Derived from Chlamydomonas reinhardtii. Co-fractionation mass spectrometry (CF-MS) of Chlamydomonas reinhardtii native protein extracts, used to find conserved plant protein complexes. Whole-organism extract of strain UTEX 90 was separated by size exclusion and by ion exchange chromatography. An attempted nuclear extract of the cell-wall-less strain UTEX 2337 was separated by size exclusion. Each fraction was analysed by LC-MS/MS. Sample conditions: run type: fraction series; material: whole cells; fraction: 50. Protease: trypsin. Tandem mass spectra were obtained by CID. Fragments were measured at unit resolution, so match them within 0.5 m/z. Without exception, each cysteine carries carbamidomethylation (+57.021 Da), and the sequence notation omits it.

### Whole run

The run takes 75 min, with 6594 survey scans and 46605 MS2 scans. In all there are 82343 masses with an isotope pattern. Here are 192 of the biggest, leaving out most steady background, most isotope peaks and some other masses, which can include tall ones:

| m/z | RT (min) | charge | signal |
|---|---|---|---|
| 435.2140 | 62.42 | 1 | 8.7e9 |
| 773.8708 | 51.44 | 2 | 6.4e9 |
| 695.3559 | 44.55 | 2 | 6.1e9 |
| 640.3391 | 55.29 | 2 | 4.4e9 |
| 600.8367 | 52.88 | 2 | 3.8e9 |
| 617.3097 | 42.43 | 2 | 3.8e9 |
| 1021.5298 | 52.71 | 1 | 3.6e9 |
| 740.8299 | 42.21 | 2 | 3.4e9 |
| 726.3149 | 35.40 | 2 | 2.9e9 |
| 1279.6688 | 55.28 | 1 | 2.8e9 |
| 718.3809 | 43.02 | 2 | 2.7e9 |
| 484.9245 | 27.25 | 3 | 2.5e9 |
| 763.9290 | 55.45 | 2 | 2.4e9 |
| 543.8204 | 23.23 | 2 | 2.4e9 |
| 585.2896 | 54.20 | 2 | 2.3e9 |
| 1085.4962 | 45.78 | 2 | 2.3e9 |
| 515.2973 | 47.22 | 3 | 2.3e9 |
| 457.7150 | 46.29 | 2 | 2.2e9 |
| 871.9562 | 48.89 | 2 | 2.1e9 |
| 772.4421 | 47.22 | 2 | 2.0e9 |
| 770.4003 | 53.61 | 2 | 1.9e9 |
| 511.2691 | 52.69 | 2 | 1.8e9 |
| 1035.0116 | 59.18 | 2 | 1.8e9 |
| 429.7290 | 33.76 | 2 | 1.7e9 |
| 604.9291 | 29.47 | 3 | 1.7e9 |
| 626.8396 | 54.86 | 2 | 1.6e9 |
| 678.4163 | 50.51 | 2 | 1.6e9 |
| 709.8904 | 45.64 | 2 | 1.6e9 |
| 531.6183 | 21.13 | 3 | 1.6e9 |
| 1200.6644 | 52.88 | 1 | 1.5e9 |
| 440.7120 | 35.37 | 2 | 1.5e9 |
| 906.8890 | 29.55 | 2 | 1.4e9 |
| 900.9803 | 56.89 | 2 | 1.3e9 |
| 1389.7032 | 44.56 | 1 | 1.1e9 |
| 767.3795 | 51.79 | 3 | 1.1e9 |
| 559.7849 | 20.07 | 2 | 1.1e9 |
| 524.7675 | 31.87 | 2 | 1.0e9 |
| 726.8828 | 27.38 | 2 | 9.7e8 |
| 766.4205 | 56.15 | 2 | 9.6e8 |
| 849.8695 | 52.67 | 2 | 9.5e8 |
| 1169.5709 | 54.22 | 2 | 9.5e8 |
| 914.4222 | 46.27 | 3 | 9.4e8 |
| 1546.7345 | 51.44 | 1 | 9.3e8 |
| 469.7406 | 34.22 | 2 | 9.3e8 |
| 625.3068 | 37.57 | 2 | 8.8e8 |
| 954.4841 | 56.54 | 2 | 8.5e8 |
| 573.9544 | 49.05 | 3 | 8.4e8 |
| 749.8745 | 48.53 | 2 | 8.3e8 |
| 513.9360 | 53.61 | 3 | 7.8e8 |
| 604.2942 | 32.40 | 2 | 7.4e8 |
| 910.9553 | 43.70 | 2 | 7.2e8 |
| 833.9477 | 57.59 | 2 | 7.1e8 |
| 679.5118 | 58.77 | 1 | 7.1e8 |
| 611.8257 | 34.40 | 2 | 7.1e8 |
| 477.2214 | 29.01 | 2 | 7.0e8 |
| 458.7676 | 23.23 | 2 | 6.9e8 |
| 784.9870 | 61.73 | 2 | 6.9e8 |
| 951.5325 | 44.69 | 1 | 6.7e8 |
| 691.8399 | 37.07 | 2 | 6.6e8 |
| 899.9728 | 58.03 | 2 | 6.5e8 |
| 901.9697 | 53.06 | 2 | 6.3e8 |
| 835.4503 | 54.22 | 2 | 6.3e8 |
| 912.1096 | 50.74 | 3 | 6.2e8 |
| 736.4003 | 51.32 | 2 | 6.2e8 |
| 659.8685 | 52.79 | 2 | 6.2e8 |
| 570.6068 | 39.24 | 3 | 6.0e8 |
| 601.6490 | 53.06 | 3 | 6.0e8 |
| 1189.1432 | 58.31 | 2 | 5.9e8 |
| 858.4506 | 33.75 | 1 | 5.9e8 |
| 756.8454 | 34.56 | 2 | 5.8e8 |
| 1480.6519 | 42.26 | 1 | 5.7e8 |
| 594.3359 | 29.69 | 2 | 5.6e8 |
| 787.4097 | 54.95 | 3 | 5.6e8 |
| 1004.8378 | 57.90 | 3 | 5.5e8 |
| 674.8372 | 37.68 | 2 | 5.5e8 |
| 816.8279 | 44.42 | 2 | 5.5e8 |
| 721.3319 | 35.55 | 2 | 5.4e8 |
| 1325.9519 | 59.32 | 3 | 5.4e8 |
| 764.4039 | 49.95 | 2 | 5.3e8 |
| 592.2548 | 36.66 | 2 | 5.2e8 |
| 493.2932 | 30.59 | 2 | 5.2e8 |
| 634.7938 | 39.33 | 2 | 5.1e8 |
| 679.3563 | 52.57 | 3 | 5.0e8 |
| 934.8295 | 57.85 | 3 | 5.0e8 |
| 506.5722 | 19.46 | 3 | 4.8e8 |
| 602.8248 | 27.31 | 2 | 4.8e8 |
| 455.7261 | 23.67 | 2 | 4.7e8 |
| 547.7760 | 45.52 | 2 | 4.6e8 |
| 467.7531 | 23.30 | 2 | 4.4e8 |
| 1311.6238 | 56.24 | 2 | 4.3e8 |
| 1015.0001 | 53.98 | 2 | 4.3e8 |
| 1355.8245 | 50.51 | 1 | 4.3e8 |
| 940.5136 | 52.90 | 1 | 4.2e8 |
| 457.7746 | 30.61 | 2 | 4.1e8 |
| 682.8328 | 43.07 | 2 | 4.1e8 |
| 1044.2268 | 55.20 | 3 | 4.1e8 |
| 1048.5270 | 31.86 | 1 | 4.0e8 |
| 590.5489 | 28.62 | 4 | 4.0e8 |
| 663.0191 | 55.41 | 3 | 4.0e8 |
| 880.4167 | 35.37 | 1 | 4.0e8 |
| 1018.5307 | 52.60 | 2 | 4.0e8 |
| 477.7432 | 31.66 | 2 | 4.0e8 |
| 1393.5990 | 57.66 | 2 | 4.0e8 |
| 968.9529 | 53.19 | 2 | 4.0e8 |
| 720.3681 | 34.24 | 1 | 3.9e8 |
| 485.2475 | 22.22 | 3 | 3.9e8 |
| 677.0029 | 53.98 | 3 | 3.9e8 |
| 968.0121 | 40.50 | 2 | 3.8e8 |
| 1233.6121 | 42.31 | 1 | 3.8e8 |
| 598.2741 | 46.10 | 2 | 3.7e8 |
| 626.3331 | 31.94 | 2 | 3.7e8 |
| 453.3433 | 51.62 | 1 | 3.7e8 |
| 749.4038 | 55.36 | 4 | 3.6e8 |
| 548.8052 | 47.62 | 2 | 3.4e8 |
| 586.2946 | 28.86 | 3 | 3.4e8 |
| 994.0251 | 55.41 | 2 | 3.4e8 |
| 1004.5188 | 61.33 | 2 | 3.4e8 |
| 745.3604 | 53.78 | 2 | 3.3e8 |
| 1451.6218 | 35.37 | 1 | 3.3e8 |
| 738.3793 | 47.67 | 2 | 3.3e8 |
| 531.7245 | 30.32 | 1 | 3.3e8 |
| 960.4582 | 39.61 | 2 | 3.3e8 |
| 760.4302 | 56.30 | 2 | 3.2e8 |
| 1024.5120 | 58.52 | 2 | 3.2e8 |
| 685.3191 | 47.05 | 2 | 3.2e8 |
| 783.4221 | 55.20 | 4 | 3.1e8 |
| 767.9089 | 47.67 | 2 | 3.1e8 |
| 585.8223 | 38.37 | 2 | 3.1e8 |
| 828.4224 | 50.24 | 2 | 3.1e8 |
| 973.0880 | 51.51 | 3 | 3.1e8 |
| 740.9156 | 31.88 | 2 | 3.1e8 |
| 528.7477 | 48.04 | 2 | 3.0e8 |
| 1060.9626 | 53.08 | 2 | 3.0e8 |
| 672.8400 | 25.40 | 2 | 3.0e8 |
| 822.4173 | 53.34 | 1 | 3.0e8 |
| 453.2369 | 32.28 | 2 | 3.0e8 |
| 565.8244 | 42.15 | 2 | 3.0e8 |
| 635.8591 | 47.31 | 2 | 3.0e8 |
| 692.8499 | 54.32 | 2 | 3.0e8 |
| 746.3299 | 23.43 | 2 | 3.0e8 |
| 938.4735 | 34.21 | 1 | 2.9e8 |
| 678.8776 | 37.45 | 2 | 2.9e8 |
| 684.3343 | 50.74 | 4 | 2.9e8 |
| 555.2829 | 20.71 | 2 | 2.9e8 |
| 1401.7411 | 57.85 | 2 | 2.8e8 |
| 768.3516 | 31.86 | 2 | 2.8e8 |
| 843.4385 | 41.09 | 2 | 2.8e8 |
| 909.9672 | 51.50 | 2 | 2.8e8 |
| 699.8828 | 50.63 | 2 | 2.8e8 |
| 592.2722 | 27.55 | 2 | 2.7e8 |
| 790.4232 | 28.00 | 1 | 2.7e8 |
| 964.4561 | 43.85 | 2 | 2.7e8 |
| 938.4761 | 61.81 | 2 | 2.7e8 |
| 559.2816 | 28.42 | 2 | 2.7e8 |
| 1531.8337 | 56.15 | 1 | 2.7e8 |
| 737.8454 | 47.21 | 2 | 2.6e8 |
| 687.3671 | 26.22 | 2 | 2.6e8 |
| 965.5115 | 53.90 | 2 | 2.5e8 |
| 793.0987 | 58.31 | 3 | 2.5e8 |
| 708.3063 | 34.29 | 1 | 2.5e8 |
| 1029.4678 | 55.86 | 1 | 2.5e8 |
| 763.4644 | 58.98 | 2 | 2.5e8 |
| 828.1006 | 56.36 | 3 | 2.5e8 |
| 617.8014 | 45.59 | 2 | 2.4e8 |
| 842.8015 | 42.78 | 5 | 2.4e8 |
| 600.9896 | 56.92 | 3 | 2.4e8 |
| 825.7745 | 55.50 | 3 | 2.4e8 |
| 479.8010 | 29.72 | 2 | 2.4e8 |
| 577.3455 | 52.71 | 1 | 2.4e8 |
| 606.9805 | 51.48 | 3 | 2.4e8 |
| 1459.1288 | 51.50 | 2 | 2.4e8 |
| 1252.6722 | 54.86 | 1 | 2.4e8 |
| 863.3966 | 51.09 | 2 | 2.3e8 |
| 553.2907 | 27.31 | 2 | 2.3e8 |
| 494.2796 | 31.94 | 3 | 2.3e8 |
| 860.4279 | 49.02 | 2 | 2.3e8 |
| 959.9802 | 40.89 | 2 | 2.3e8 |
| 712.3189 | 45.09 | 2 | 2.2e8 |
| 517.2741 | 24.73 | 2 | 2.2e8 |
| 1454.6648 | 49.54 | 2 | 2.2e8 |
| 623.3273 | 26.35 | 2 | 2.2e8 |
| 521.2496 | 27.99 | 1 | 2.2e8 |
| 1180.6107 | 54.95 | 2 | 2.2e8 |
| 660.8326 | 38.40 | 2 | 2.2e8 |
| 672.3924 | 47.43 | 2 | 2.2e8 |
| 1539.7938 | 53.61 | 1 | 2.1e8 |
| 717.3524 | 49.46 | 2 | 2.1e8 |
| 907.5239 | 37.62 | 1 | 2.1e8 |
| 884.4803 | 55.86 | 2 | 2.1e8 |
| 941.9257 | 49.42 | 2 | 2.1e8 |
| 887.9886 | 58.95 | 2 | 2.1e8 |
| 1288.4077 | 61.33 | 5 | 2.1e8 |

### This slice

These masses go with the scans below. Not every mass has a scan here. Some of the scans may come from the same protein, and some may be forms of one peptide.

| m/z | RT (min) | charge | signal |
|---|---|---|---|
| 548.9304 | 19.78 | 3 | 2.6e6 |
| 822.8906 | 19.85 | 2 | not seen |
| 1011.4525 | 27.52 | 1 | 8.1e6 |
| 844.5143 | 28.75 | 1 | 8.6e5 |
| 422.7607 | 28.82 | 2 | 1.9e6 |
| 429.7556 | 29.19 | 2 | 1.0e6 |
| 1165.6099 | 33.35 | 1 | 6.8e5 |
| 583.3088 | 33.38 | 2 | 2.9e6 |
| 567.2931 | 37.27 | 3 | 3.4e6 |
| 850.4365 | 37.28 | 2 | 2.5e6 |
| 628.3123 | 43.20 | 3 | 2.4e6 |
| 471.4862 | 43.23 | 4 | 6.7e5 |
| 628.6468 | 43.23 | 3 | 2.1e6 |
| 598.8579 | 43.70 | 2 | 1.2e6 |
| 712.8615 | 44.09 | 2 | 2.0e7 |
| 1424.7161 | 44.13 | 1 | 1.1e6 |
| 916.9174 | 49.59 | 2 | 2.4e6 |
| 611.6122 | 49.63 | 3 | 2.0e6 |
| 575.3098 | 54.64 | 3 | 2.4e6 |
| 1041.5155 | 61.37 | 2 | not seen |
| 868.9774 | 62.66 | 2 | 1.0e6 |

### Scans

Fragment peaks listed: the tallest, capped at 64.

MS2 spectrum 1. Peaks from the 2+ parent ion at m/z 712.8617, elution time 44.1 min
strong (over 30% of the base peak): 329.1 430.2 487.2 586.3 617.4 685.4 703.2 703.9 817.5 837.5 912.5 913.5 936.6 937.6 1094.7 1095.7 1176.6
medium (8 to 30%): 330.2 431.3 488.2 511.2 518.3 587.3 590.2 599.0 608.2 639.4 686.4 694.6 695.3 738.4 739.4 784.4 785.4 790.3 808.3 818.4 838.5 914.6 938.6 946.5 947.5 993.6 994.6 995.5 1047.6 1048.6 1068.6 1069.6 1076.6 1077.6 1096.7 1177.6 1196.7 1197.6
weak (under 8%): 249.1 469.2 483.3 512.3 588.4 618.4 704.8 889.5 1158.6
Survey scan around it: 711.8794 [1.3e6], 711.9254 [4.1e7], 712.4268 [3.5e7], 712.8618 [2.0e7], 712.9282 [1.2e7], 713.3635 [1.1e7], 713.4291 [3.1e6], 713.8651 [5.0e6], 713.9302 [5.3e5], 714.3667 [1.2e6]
Matches:
- FTETETVVEELK (prob. 99%)
Interpreted peaks:
249.1 b2
518.3 y4
590.2 b5-H2O
608.2 b5
617.4 y5
618.4 y5 13C
639.4 y11^2+
703.9 p-H2O^2+
790.3 b7-H2O
808.3 b7
817.5 y7
818.4 y7 13C
889.5 b8-H2O
946.5 y8
947.5 y8 13C
1047.6 y9
1048.6 y9 13C
1158.6 y10-H2O
1176.6 y10
1177.6 y10 13C

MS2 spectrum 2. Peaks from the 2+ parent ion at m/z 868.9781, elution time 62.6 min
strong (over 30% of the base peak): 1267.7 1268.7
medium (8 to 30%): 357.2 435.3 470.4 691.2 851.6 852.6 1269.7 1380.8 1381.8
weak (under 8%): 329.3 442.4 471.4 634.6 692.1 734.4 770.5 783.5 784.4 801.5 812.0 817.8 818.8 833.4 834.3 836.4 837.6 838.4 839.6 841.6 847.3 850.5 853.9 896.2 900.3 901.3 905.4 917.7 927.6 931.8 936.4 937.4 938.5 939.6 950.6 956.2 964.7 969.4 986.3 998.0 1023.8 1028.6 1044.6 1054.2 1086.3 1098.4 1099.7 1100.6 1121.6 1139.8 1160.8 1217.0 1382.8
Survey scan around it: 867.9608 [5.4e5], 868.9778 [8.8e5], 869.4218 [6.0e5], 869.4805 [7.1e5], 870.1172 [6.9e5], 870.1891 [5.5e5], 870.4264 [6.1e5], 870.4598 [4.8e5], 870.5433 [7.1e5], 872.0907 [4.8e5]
Matches:
- DAGLLPAYVDYVLSLK (prob. 75%)
- another sequence or form (prob. 25%)
Interpreted peaks:
357.2 b4
470.4 b5
471.4 b5 13C
691.2 y12^2+
783.5 b8-H2O
801.5 b8
837.6 y7
1099.7 y9
1100.6 y9 13C
1267.7 y11
1268.7 y11 13C
1380.8 y12
1381.8 y12 13C

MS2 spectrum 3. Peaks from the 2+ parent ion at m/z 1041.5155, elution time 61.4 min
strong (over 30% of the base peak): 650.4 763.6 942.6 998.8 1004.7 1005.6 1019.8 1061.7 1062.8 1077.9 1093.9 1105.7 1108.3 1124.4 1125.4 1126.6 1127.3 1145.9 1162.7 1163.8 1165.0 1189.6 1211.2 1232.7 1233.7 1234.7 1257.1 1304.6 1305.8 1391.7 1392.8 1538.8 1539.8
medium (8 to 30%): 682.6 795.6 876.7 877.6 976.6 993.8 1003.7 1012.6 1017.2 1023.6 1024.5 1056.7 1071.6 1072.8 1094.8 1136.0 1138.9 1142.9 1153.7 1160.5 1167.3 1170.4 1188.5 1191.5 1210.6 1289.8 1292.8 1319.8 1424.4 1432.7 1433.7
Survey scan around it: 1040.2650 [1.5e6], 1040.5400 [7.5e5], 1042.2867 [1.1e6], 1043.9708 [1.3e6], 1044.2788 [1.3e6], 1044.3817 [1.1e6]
Matches:
- GDSGGGIFSAATGQLLGMMVGR (prob. 90%)
Interpreted peaks:
650.4 y6
763.6 y7
876.7 y8
1003.7 b12-H2O
1004.7 y9
1005.6 y9 13C
1061.7 y10
1062.8 y10 13C
1162.7 y11
1163.8 y11 13C
1188.5 b14-H2O
1233.7 y12
1234.7 y12 13C
1304.6 y13
1305.8 y13 13C
1319.8 b15
1391.7 y14
1392.8 y14 13C
1432.7 b16
1433.7 b16 13C
1538.8 y15
1539.8 y15 13C

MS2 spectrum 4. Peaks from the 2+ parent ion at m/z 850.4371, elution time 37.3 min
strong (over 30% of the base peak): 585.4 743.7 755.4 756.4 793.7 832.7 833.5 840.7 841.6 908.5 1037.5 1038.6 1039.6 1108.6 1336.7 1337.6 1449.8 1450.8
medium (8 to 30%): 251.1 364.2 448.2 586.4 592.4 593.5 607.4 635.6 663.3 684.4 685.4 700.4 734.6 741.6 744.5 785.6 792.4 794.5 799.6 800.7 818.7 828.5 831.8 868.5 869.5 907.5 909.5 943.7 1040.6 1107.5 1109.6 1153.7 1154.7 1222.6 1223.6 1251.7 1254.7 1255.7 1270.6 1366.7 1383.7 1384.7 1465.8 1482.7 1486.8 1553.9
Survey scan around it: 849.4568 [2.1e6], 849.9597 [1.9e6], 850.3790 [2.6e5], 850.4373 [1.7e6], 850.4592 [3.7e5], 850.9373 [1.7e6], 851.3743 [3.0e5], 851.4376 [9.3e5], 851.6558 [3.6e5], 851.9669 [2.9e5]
Matches:
- LHLNNAEDAEYIVAK (prob. 99%)
Interpreted peaks:
251.1 b2
364.2 b3
592.4 b5
593.5 y5
663.3 b6
792.4 b7
793.7 y7 or y14^2+
907.5 b8
908.5 y8
909.5 y8 13C
1037.5 y9
1107.5 b10
1108.6 y10
1109.6 y10 13C
1222.6 y11
1223.6 y11 13C
1270.6 b11
1336.7 y12
1337.6 y12 13C
1366.7 b12-NH3
1383.7 b12
1384.7 b12 13C
1449.8 y13
1450.8 y13 13C
1465.8 b13-NH3
1482.7 b13
1553.9 b14

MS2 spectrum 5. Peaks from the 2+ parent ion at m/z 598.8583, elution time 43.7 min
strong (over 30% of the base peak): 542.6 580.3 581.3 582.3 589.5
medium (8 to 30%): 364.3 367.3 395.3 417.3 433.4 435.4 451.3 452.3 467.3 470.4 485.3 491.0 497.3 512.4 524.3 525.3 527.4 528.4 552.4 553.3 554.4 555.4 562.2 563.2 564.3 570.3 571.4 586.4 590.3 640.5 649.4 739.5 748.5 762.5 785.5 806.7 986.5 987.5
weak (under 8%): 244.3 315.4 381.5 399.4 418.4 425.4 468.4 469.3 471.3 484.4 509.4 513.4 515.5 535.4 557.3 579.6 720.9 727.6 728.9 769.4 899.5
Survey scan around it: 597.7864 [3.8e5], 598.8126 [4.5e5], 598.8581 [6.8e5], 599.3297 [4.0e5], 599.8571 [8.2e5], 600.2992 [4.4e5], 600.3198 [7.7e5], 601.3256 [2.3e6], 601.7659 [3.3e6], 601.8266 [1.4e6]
Matches:
- LPSCVIVIAPK (prob. 99%)
Interpreted peaks:
244.3 y2
315.4 y3
509.4 y5-H2O
527.4 y5
542.6 y10^2+
557.3 b5
589.5 p-H2O^2+
640.5 y6
739.5 y7
769.4 b7
899.5 y8
986.5 y9
987.5 y9 13C

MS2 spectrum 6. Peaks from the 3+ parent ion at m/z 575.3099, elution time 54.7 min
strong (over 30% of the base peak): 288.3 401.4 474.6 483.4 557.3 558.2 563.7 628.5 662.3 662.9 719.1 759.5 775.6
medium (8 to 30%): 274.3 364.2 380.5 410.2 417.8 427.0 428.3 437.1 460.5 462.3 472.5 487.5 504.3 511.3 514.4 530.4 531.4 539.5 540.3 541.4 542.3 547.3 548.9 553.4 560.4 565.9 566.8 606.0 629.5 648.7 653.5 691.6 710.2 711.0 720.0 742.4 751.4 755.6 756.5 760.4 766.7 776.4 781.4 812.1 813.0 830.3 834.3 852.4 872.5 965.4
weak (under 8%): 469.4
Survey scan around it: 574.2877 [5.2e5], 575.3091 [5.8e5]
Matches:
- HDAIGQETLMNLLLR (prob. 99%)
Interpreted peaks:
288.3 y2
380.5 y6^2+
401.4 y3
427.0 b8^2+
437.1 y7^2+ or b4
483.4 b9^2+
487.5 y8^2+
514.4 y4
548.9 b10^2+
606.0 b11^2+
628.5 y5
629.5 y5 13C
662.3 b12^2+
719.1 b13^2+
751.4 b7
759.5 y6
760.4 y6 13C
775.6 b14^2+
852.4 b8
872.5 y7
965.4 b9

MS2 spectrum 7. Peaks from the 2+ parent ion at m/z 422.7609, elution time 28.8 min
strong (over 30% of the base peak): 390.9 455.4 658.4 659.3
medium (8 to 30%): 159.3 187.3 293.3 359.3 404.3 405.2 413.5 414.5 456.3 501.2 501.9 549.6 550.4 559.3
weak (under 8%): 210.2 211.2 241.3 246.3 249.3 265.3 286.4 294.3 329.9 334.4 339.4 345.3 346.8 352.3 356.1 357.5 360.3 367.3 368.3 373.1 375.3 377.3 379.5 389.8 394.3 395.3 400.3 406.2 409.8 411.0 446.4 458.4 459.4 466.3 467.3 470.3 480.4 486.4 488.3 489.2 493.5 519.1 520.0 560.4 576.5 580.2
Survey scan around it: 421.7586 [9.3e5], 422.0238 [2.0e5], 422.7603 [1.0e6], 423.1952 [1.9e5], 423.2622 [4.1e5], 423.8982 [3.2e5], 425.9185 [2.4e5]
Matches:
- SVVALVEK (prob. 95%)
Interpreted peaks:
159.3 a2
187.3 b2
286.4 b3
339.4 b4-H2O
375.3 y3
559.3 y5
560.4 y5 13C
658.4 y6
659.3 y6 13C

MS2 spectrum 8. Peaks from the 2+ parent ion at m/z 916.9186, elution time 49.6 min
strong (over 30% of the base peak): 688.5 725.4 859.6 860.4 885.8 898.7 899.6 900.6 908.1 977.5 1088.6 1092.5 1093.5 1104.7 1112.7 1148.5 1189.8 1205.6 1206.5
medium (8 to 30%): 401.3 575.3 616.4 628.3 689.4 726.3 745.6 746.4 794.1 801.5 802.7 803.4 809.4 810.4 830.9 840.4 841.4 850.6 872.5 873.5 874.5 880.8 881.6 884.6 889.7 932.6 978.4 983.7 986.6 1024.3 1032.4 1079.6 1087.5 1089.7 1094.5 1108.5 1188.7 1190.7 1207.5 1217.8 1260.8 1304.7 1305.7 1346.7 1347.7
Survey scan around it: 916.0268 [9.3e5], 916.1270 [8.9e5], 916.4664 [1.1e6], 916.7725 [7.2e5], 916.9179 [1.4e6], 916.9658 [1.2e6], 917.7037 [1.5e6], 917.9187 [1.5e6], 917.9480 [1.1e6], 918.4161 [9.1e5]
Matches:
- DGGIDAVIDHDGGFMASR (prob. 99%)
Interpreted peaks:
628.3 b7
688.5 y13^2+
725.4 y7
802.7 y15^2+
830.9 y16^2+
840.4 y8
841.4 y8 13C
859.6 y17^2+
908.1 p-H2O^2+
977.5 y9
978.4 y9 13C
1092.5 y10
1093.5 y10 13C
1108.5 b11
1205.6 y11
1206.5 y11 13C
1304.7 y12
1305.7 y12 13C

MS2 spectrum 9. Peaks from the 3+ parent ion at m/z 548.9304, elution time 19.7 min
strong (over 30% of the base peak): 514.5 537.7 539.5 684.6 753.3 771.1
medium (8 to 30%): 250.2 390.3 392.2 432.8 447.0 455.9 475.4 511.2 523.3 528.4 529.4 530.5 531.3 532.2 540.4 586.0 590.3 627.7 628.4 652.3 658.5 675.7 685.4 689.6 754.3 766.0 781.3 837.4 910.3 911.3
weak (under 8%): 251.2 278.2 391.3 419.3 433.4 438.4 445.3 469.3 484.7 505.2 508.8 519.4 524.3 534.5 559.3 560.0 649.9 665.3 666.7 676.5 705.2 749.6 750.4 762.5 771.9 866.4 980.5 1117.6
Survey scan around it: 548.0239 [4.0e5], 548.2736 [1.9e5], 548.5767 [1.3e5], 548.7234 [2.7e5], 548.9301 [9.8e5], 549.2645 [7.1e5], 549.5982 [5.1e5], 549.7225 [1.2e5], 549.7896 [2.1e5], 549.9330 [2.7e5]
Matches:
- NYLHHNLYDQAEK (prob. 99%)
Interpreted peaks:
250.2 a2
278.2 b2
390.3 b6^2+
447.0 b7^2+
475.4 y4
511.2 y12^3+ or b4-NH3
519.4 b8-H2O^2+
528.4 b8^2+ or b4
559.3 y9^2+
586.0 b9^2+
590.3 y5
627.7 y10^2+
649.9 b10^2+
665.3 b5
684.6 y11^2+
753.3 y6
754.3 y6 13C
766.0 y12^2+
866.4 y7
980.5 y8
1117.6 y9

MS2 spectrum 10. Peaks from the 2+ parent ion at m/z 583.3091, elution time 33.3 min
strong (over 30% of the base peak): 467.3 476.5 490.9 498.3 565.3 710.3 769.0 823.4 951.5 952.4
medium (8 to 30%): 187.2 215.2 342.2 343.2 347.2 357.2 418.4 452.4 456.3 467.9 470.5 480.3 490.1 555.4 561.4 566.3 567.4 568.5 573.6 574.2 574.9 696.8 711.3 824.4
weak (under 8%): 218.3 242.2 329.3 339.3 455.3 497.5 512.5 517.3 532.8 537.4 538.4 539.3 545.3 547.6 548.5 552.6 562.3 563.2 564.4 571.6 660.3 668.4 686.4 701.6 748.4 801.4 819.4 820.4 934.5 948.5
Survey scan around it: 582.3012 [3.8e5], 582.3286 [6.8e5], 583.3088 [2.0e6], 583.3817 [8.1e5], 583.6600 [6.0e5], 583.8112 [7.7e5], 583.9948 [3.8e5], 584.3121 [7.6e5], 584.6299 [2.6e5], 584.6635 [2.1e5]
Matches:
- TIQLEYAEAK (prob. 99%)
Interpreted peaks:
187.2 a2
215.2 b2
218.3 y2
343.2 b3
347.2 y3
418.4 y4
456.3 b4
476.5 y8^2+
532.8 y9^2+
563.2 y5-H2O
574.2 p-H2O^2+
710.3 y6
711.3 y6 13C
748.4 b6
801.4 b7-H2O
819.4 b7
823.4 y7
824.4 y7 13C
934.5 y8-NH3
948.5 b8
951.5 y8
952.4 y8 13C

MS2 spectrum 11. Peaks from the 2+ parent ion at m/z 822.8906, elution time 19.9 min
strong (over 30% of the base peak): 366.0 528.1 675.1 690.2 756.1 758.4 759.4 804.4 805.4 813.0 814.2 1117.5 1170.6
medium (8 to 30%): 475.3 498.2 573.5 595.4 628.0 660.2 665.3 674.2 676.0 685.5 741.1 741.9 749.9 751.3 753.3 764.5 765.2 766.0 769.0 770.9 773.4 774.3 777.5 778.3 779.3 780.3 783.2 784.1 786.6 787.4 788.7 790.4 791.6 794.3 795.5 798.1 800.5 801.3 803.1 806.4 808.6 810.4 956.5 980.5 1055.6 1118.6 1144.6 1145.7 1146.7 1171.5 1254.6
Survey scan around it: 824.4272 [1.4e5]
The same neutral mass as scan 9, at another charge and at about the same time. The peaks in common include that scan's b5, y4, y6, y8, y9, y10^2+ and y12^2+.
Matches:
- NYLHHNLYDQAEK (prob. 99%)
Interpreted peaks:
475.3 y4
528.1 b4
628.0 y10^2+
665.3 b5
753.3 y6
766.0 y12^2+
814.2 p-H2O^2+
980.5 y8
1055.6 b8
1117.5 y9
1118.6 y9 13C
1170.6 b9
1171.5 b9 13C
1254.6 y10

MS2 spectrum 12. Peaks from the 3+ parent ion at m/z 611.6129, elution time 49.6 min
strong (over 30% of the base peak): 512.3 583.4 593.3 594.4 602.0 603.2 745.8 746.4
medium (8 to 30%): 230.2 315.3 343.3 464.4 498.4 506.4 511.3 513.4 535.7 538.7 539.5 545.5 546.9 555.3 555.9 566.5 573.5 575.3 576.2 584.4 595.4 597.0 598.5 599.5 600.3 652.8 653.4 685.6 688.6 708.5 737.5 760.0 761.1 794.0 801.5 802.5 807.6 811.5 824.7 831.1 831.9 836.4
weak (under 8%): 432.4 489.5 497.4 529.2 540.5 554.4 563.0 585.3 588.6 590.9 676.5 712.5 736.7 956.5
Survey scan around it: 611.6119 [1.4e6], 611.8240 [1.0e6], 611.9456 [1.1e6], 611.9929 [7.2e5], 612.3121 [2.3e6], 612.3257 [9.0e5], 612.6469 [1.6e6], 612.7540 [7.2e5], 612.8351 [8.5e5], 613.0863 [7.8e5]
Same neutral mass as scan 8, at another charge and at about the same time. Recurring here: scan 8's y13^2+, y15^2+ and y16^2+.
Matches:
- DGGIDAVIDHDGGFMASR (prob. 99%)
Interpreted peaks:
230.2 b3
343.3 b4
464.4 y4
489.5 y9^2+
497.4 b10^2+
511.3 b6-H2O
529.2 b6
546.9 y10^2+
554.4 y16^3+
573.5 y17^3+
583.4 b12^2+
593.3 y5-H2O
603.2 y11^2+
652.8 y12^2+
676.5 b14-H2O^2+
685.6 b14^2+
688.6 y13^2+
745.8 y14^2+
802.5 y15^2+
831.1 y16^2+

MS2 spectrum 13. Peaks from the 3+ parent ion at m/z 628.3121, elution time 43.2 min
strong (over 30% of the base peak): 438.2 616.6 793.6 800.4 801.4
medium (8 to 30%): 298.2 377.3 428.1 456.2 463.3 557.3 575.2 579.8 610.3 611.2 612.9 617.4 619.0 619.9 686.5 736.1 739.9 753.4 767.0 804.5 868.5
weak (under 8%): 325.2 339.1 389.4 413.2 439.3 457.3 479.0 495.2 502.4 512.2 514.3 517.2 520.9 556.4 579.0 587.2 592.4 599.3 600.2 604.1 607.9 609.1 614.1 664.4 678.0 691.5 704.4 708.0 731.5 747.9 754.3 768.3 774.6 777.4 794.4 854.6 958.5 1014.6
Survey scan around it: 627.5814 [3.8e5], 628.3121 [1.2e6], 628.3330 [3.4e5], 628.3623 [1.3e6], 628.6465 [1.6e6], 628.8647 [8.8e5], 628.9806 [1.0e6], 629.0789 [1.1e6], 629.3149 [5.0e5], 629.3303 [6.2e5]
Matches:
- CHDVFLADATHNLITR (prob. 99%)
Interpreted peaks:
298.2 b2
377.3 y6^2+
389.4 y3
413.2 b3
463.3 y8^2+
502.4 y4
512.2 b4
520.9 y9^2+
556.4 y10^2+
575.2 y15^3+
612.9 y11^2+
616.6 y5
686.5 y12^2+
691.5 b12^2+
736.1 y13^2+
747.9 b13^2+
753.4 y6
793.6 y14^2+
804.5 b14^2+
854.6 y7
958.5 b8

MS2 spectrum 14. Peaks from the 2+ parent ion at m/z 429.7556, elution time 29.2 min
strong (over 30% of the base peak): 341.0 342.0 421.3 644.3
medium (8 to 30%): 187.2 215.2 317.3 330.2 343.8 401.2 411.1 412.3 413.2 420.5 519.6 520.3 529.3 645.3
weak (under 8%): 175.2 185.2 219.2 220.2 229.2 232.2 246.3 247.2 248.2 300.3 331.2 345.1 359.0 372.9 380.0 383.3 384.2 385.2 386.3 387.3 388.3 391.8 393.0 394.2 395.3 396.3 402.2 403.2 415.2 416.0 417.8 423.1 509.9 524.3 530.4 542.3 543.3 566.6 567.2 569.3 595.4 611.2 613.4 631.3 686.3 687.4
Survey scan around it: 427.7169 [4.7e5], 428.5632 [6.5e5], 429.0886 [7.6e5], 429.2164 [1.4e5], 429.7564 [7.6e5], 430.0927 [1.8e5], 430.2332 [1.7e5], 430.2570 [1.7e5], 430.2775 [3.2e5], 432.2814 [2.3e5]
Matches:
- TLDVIAAR (prob. 98%)
Interpreted peaks:
175.2 y1
187.2 a2
215.2 b2
229.2 y2-NH3
246.3 y2
317.3 y3
330.2 b3
401.2 a4
411.1 b4-H2O
524.3 b5-H2O
529.3 y5
530.4 y5 13C
542.3 b5
543.3 b5 13C
595.4 b6-H2O
613.4 b6
644.3 y6
645.3 y6 13C

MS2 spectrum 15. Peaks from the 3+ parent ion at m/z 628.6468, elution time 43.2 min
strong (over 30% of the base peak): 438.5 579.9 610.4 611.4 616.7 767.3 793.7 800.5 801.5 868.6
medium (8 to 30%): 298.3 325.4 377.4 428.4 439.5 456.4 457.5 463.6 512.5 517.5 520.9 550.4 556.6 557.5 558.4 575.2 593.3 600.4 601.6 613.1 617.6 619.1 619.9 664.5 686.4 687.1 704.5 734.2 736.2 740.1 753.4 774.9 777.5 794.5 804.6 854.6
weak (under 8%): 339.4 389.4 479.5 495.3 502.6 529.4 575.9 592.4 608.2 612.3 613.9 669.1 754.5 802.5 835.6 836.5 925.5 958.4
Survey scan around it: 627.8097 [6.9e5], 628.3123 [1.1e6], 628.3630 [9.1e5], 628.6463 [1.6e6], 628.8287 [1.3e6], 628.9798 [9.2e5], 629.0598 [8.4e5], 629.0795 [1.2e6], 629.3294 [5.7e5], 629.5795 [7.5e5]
Matches:
- CHDVFLADATHNLITR at M+1 (prob. 99%)
Interpreted peaks:
377.4 y6^2+
389.4 y3
463.6 y8^2+
520.9 y9^2+
529.4 y14^3+
556.6 y10^2+ or b10-H2O^2+
575.2 y15^3+
613.1 y11^2+
686.4 y12^2+
736.2 y13^2+
753.4 y6
754.5 y6 13C
793.7 y14^2+
804.6 b14^2+
854.6 y7
925.5 y8
958.4 b8

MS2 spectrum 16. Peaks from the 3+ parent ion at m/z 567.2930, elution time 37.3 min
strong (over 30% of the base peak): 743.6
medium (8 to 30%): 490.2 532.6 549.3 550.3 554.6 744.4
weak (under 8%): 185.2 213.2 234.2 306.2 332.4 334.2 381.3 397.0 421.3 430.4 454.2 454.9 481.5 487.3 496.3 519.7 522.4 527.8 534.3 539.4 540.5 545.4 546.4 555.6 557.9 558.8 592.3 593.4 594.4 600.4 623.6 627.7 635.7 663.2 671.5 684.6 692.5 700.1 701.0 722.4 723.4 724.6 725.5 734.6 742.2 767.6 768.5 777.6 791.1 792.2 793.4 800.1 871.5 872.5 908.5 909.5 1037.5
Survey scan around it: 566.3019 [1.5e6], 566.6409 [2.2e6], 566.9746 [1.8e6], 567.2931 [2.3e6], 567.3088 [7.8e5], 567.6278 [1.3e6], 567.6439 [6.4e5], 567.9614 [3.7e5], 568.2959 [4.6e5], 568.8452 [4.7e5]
The same neutral mass as scan 4, at another charge and at about the same time. Shared peaks include scan 4's b5, b6, y5, y8 and y9.
Matches:
- LHLNNAEDAEYIVAK (prob. 99%)
Interpreted peaks:
454.2 b8^2+
490.2 b9^2+
554.6 b10^2+ or y10^2+
592.3 b5
593.4 y5
594.4 y5 13C
663.2 b6
692.5 b12^2+
722.4 y6
723.4 y6 13C
777.6 b14^2+
793.4 y7
908.5 y8
909.5 y8 13C
1037.5 y9

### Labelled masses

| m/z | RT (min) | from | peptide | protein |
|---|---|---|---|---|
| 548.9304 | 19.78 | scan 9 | NYLHHNLYDQAEK | Uncharacterized protein (A8HVA6) |
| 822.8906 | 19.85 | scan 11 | NYLHHNLYDQAEK | Uncharacterized protein (A8HVA6) |
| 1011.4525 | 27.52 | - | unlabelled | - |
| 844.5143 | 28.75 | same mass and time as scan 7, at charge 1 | SVVALVEK | Uncharacterized protein (A8HVA6) |
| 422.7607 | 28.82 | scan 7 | SVVALVEK | Uncharacterized protein (A8HVA6) |
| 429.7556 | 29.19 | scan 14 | TLDVIAAR | Uncharacterized protein (A8HVA6) |
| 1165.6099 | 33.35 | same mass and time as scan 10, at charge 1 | TIQLEYAEAK | Uncharacterized protein (A8HVA6) |
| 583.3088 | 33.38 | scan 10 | TIQLEYAEAK | Uncharacterized protein (A8HVA6) |
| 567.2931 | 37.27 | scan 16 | LHLNNAEDAEYIVAK | Uncharacterized protein (A8HVA6) |
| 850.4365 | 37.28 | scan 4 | LHLNNAEDAEYIVAK | Uncharacterized protein (A8HVA6) |
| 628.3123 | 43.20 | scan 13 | CHDVFLADATHNLITR | Uncharacterized protein (A8HVA6) |
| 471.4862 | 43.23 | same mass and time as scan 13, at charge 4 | CHDVFLADATHNLITR | Uncharacterized protein (A8HVA6) |
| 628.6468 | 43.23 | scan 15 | CHDVFLADATHNLITR at M+1 | Uncharacterized protein (A8HVA6) |
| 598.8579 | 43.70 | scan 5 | LPSCVIVIAPK | Uncharacterized protein (A0A2K3DJY1) |
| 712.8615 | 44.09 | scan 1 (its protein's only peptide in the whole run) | FTETETVVEELK | Prefoldin subunit 6 (A8IJG5) (rests on one peptide) |
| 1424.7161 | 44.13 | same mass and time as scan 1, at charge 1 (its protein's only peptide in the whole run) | FTETETVVEELK | Prefoldin subunit 6 (A8IJG5) (rests on one peptide) |
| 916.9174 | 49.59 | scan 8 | DGGIDAVIDHDGGFMASR | Uncharacterized protein (A8HVA6) |
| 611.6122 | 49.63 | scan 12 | DGGIDAVIDHDGGFMASR | Uncharacterized protein (A8HVA6) |
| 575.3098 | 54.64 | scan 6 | HDAIGQETLMNLLLR | Uncharacterized protein (A8HVA6) |
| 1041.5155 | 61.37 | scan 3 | GDSGGGIFSAATGQLLGMMVGR | Uncharacterized protein (A0A2K3DJY1) |
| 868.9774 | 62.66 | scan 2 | DAGLLPAYVDYVLSLK (uncertain) | Uncharacterized protein (A0A2K3DJY1), if the peptide is right |

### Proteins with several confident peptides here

- Scans 3 and 5: 2 peptides of Uncharacterized protein (CHLRE_07g332050v5, A0A2K3DJY1). These scans cover residues 109-119 and 228-249 of its 284 residues. Scan 2 may belong here too.
- Scans 4, 6, 7, 8, 9, 10, 11, 12, 13, 14, 15 and 16: 8 peptides of Uncharacterized protein (CHLRE_06g275650v5, A8HVA6). These scans cover residues 32-39, 158-165, 198-225, 254-263, 338-353, 382-396 and 400-417 of its 488 residues.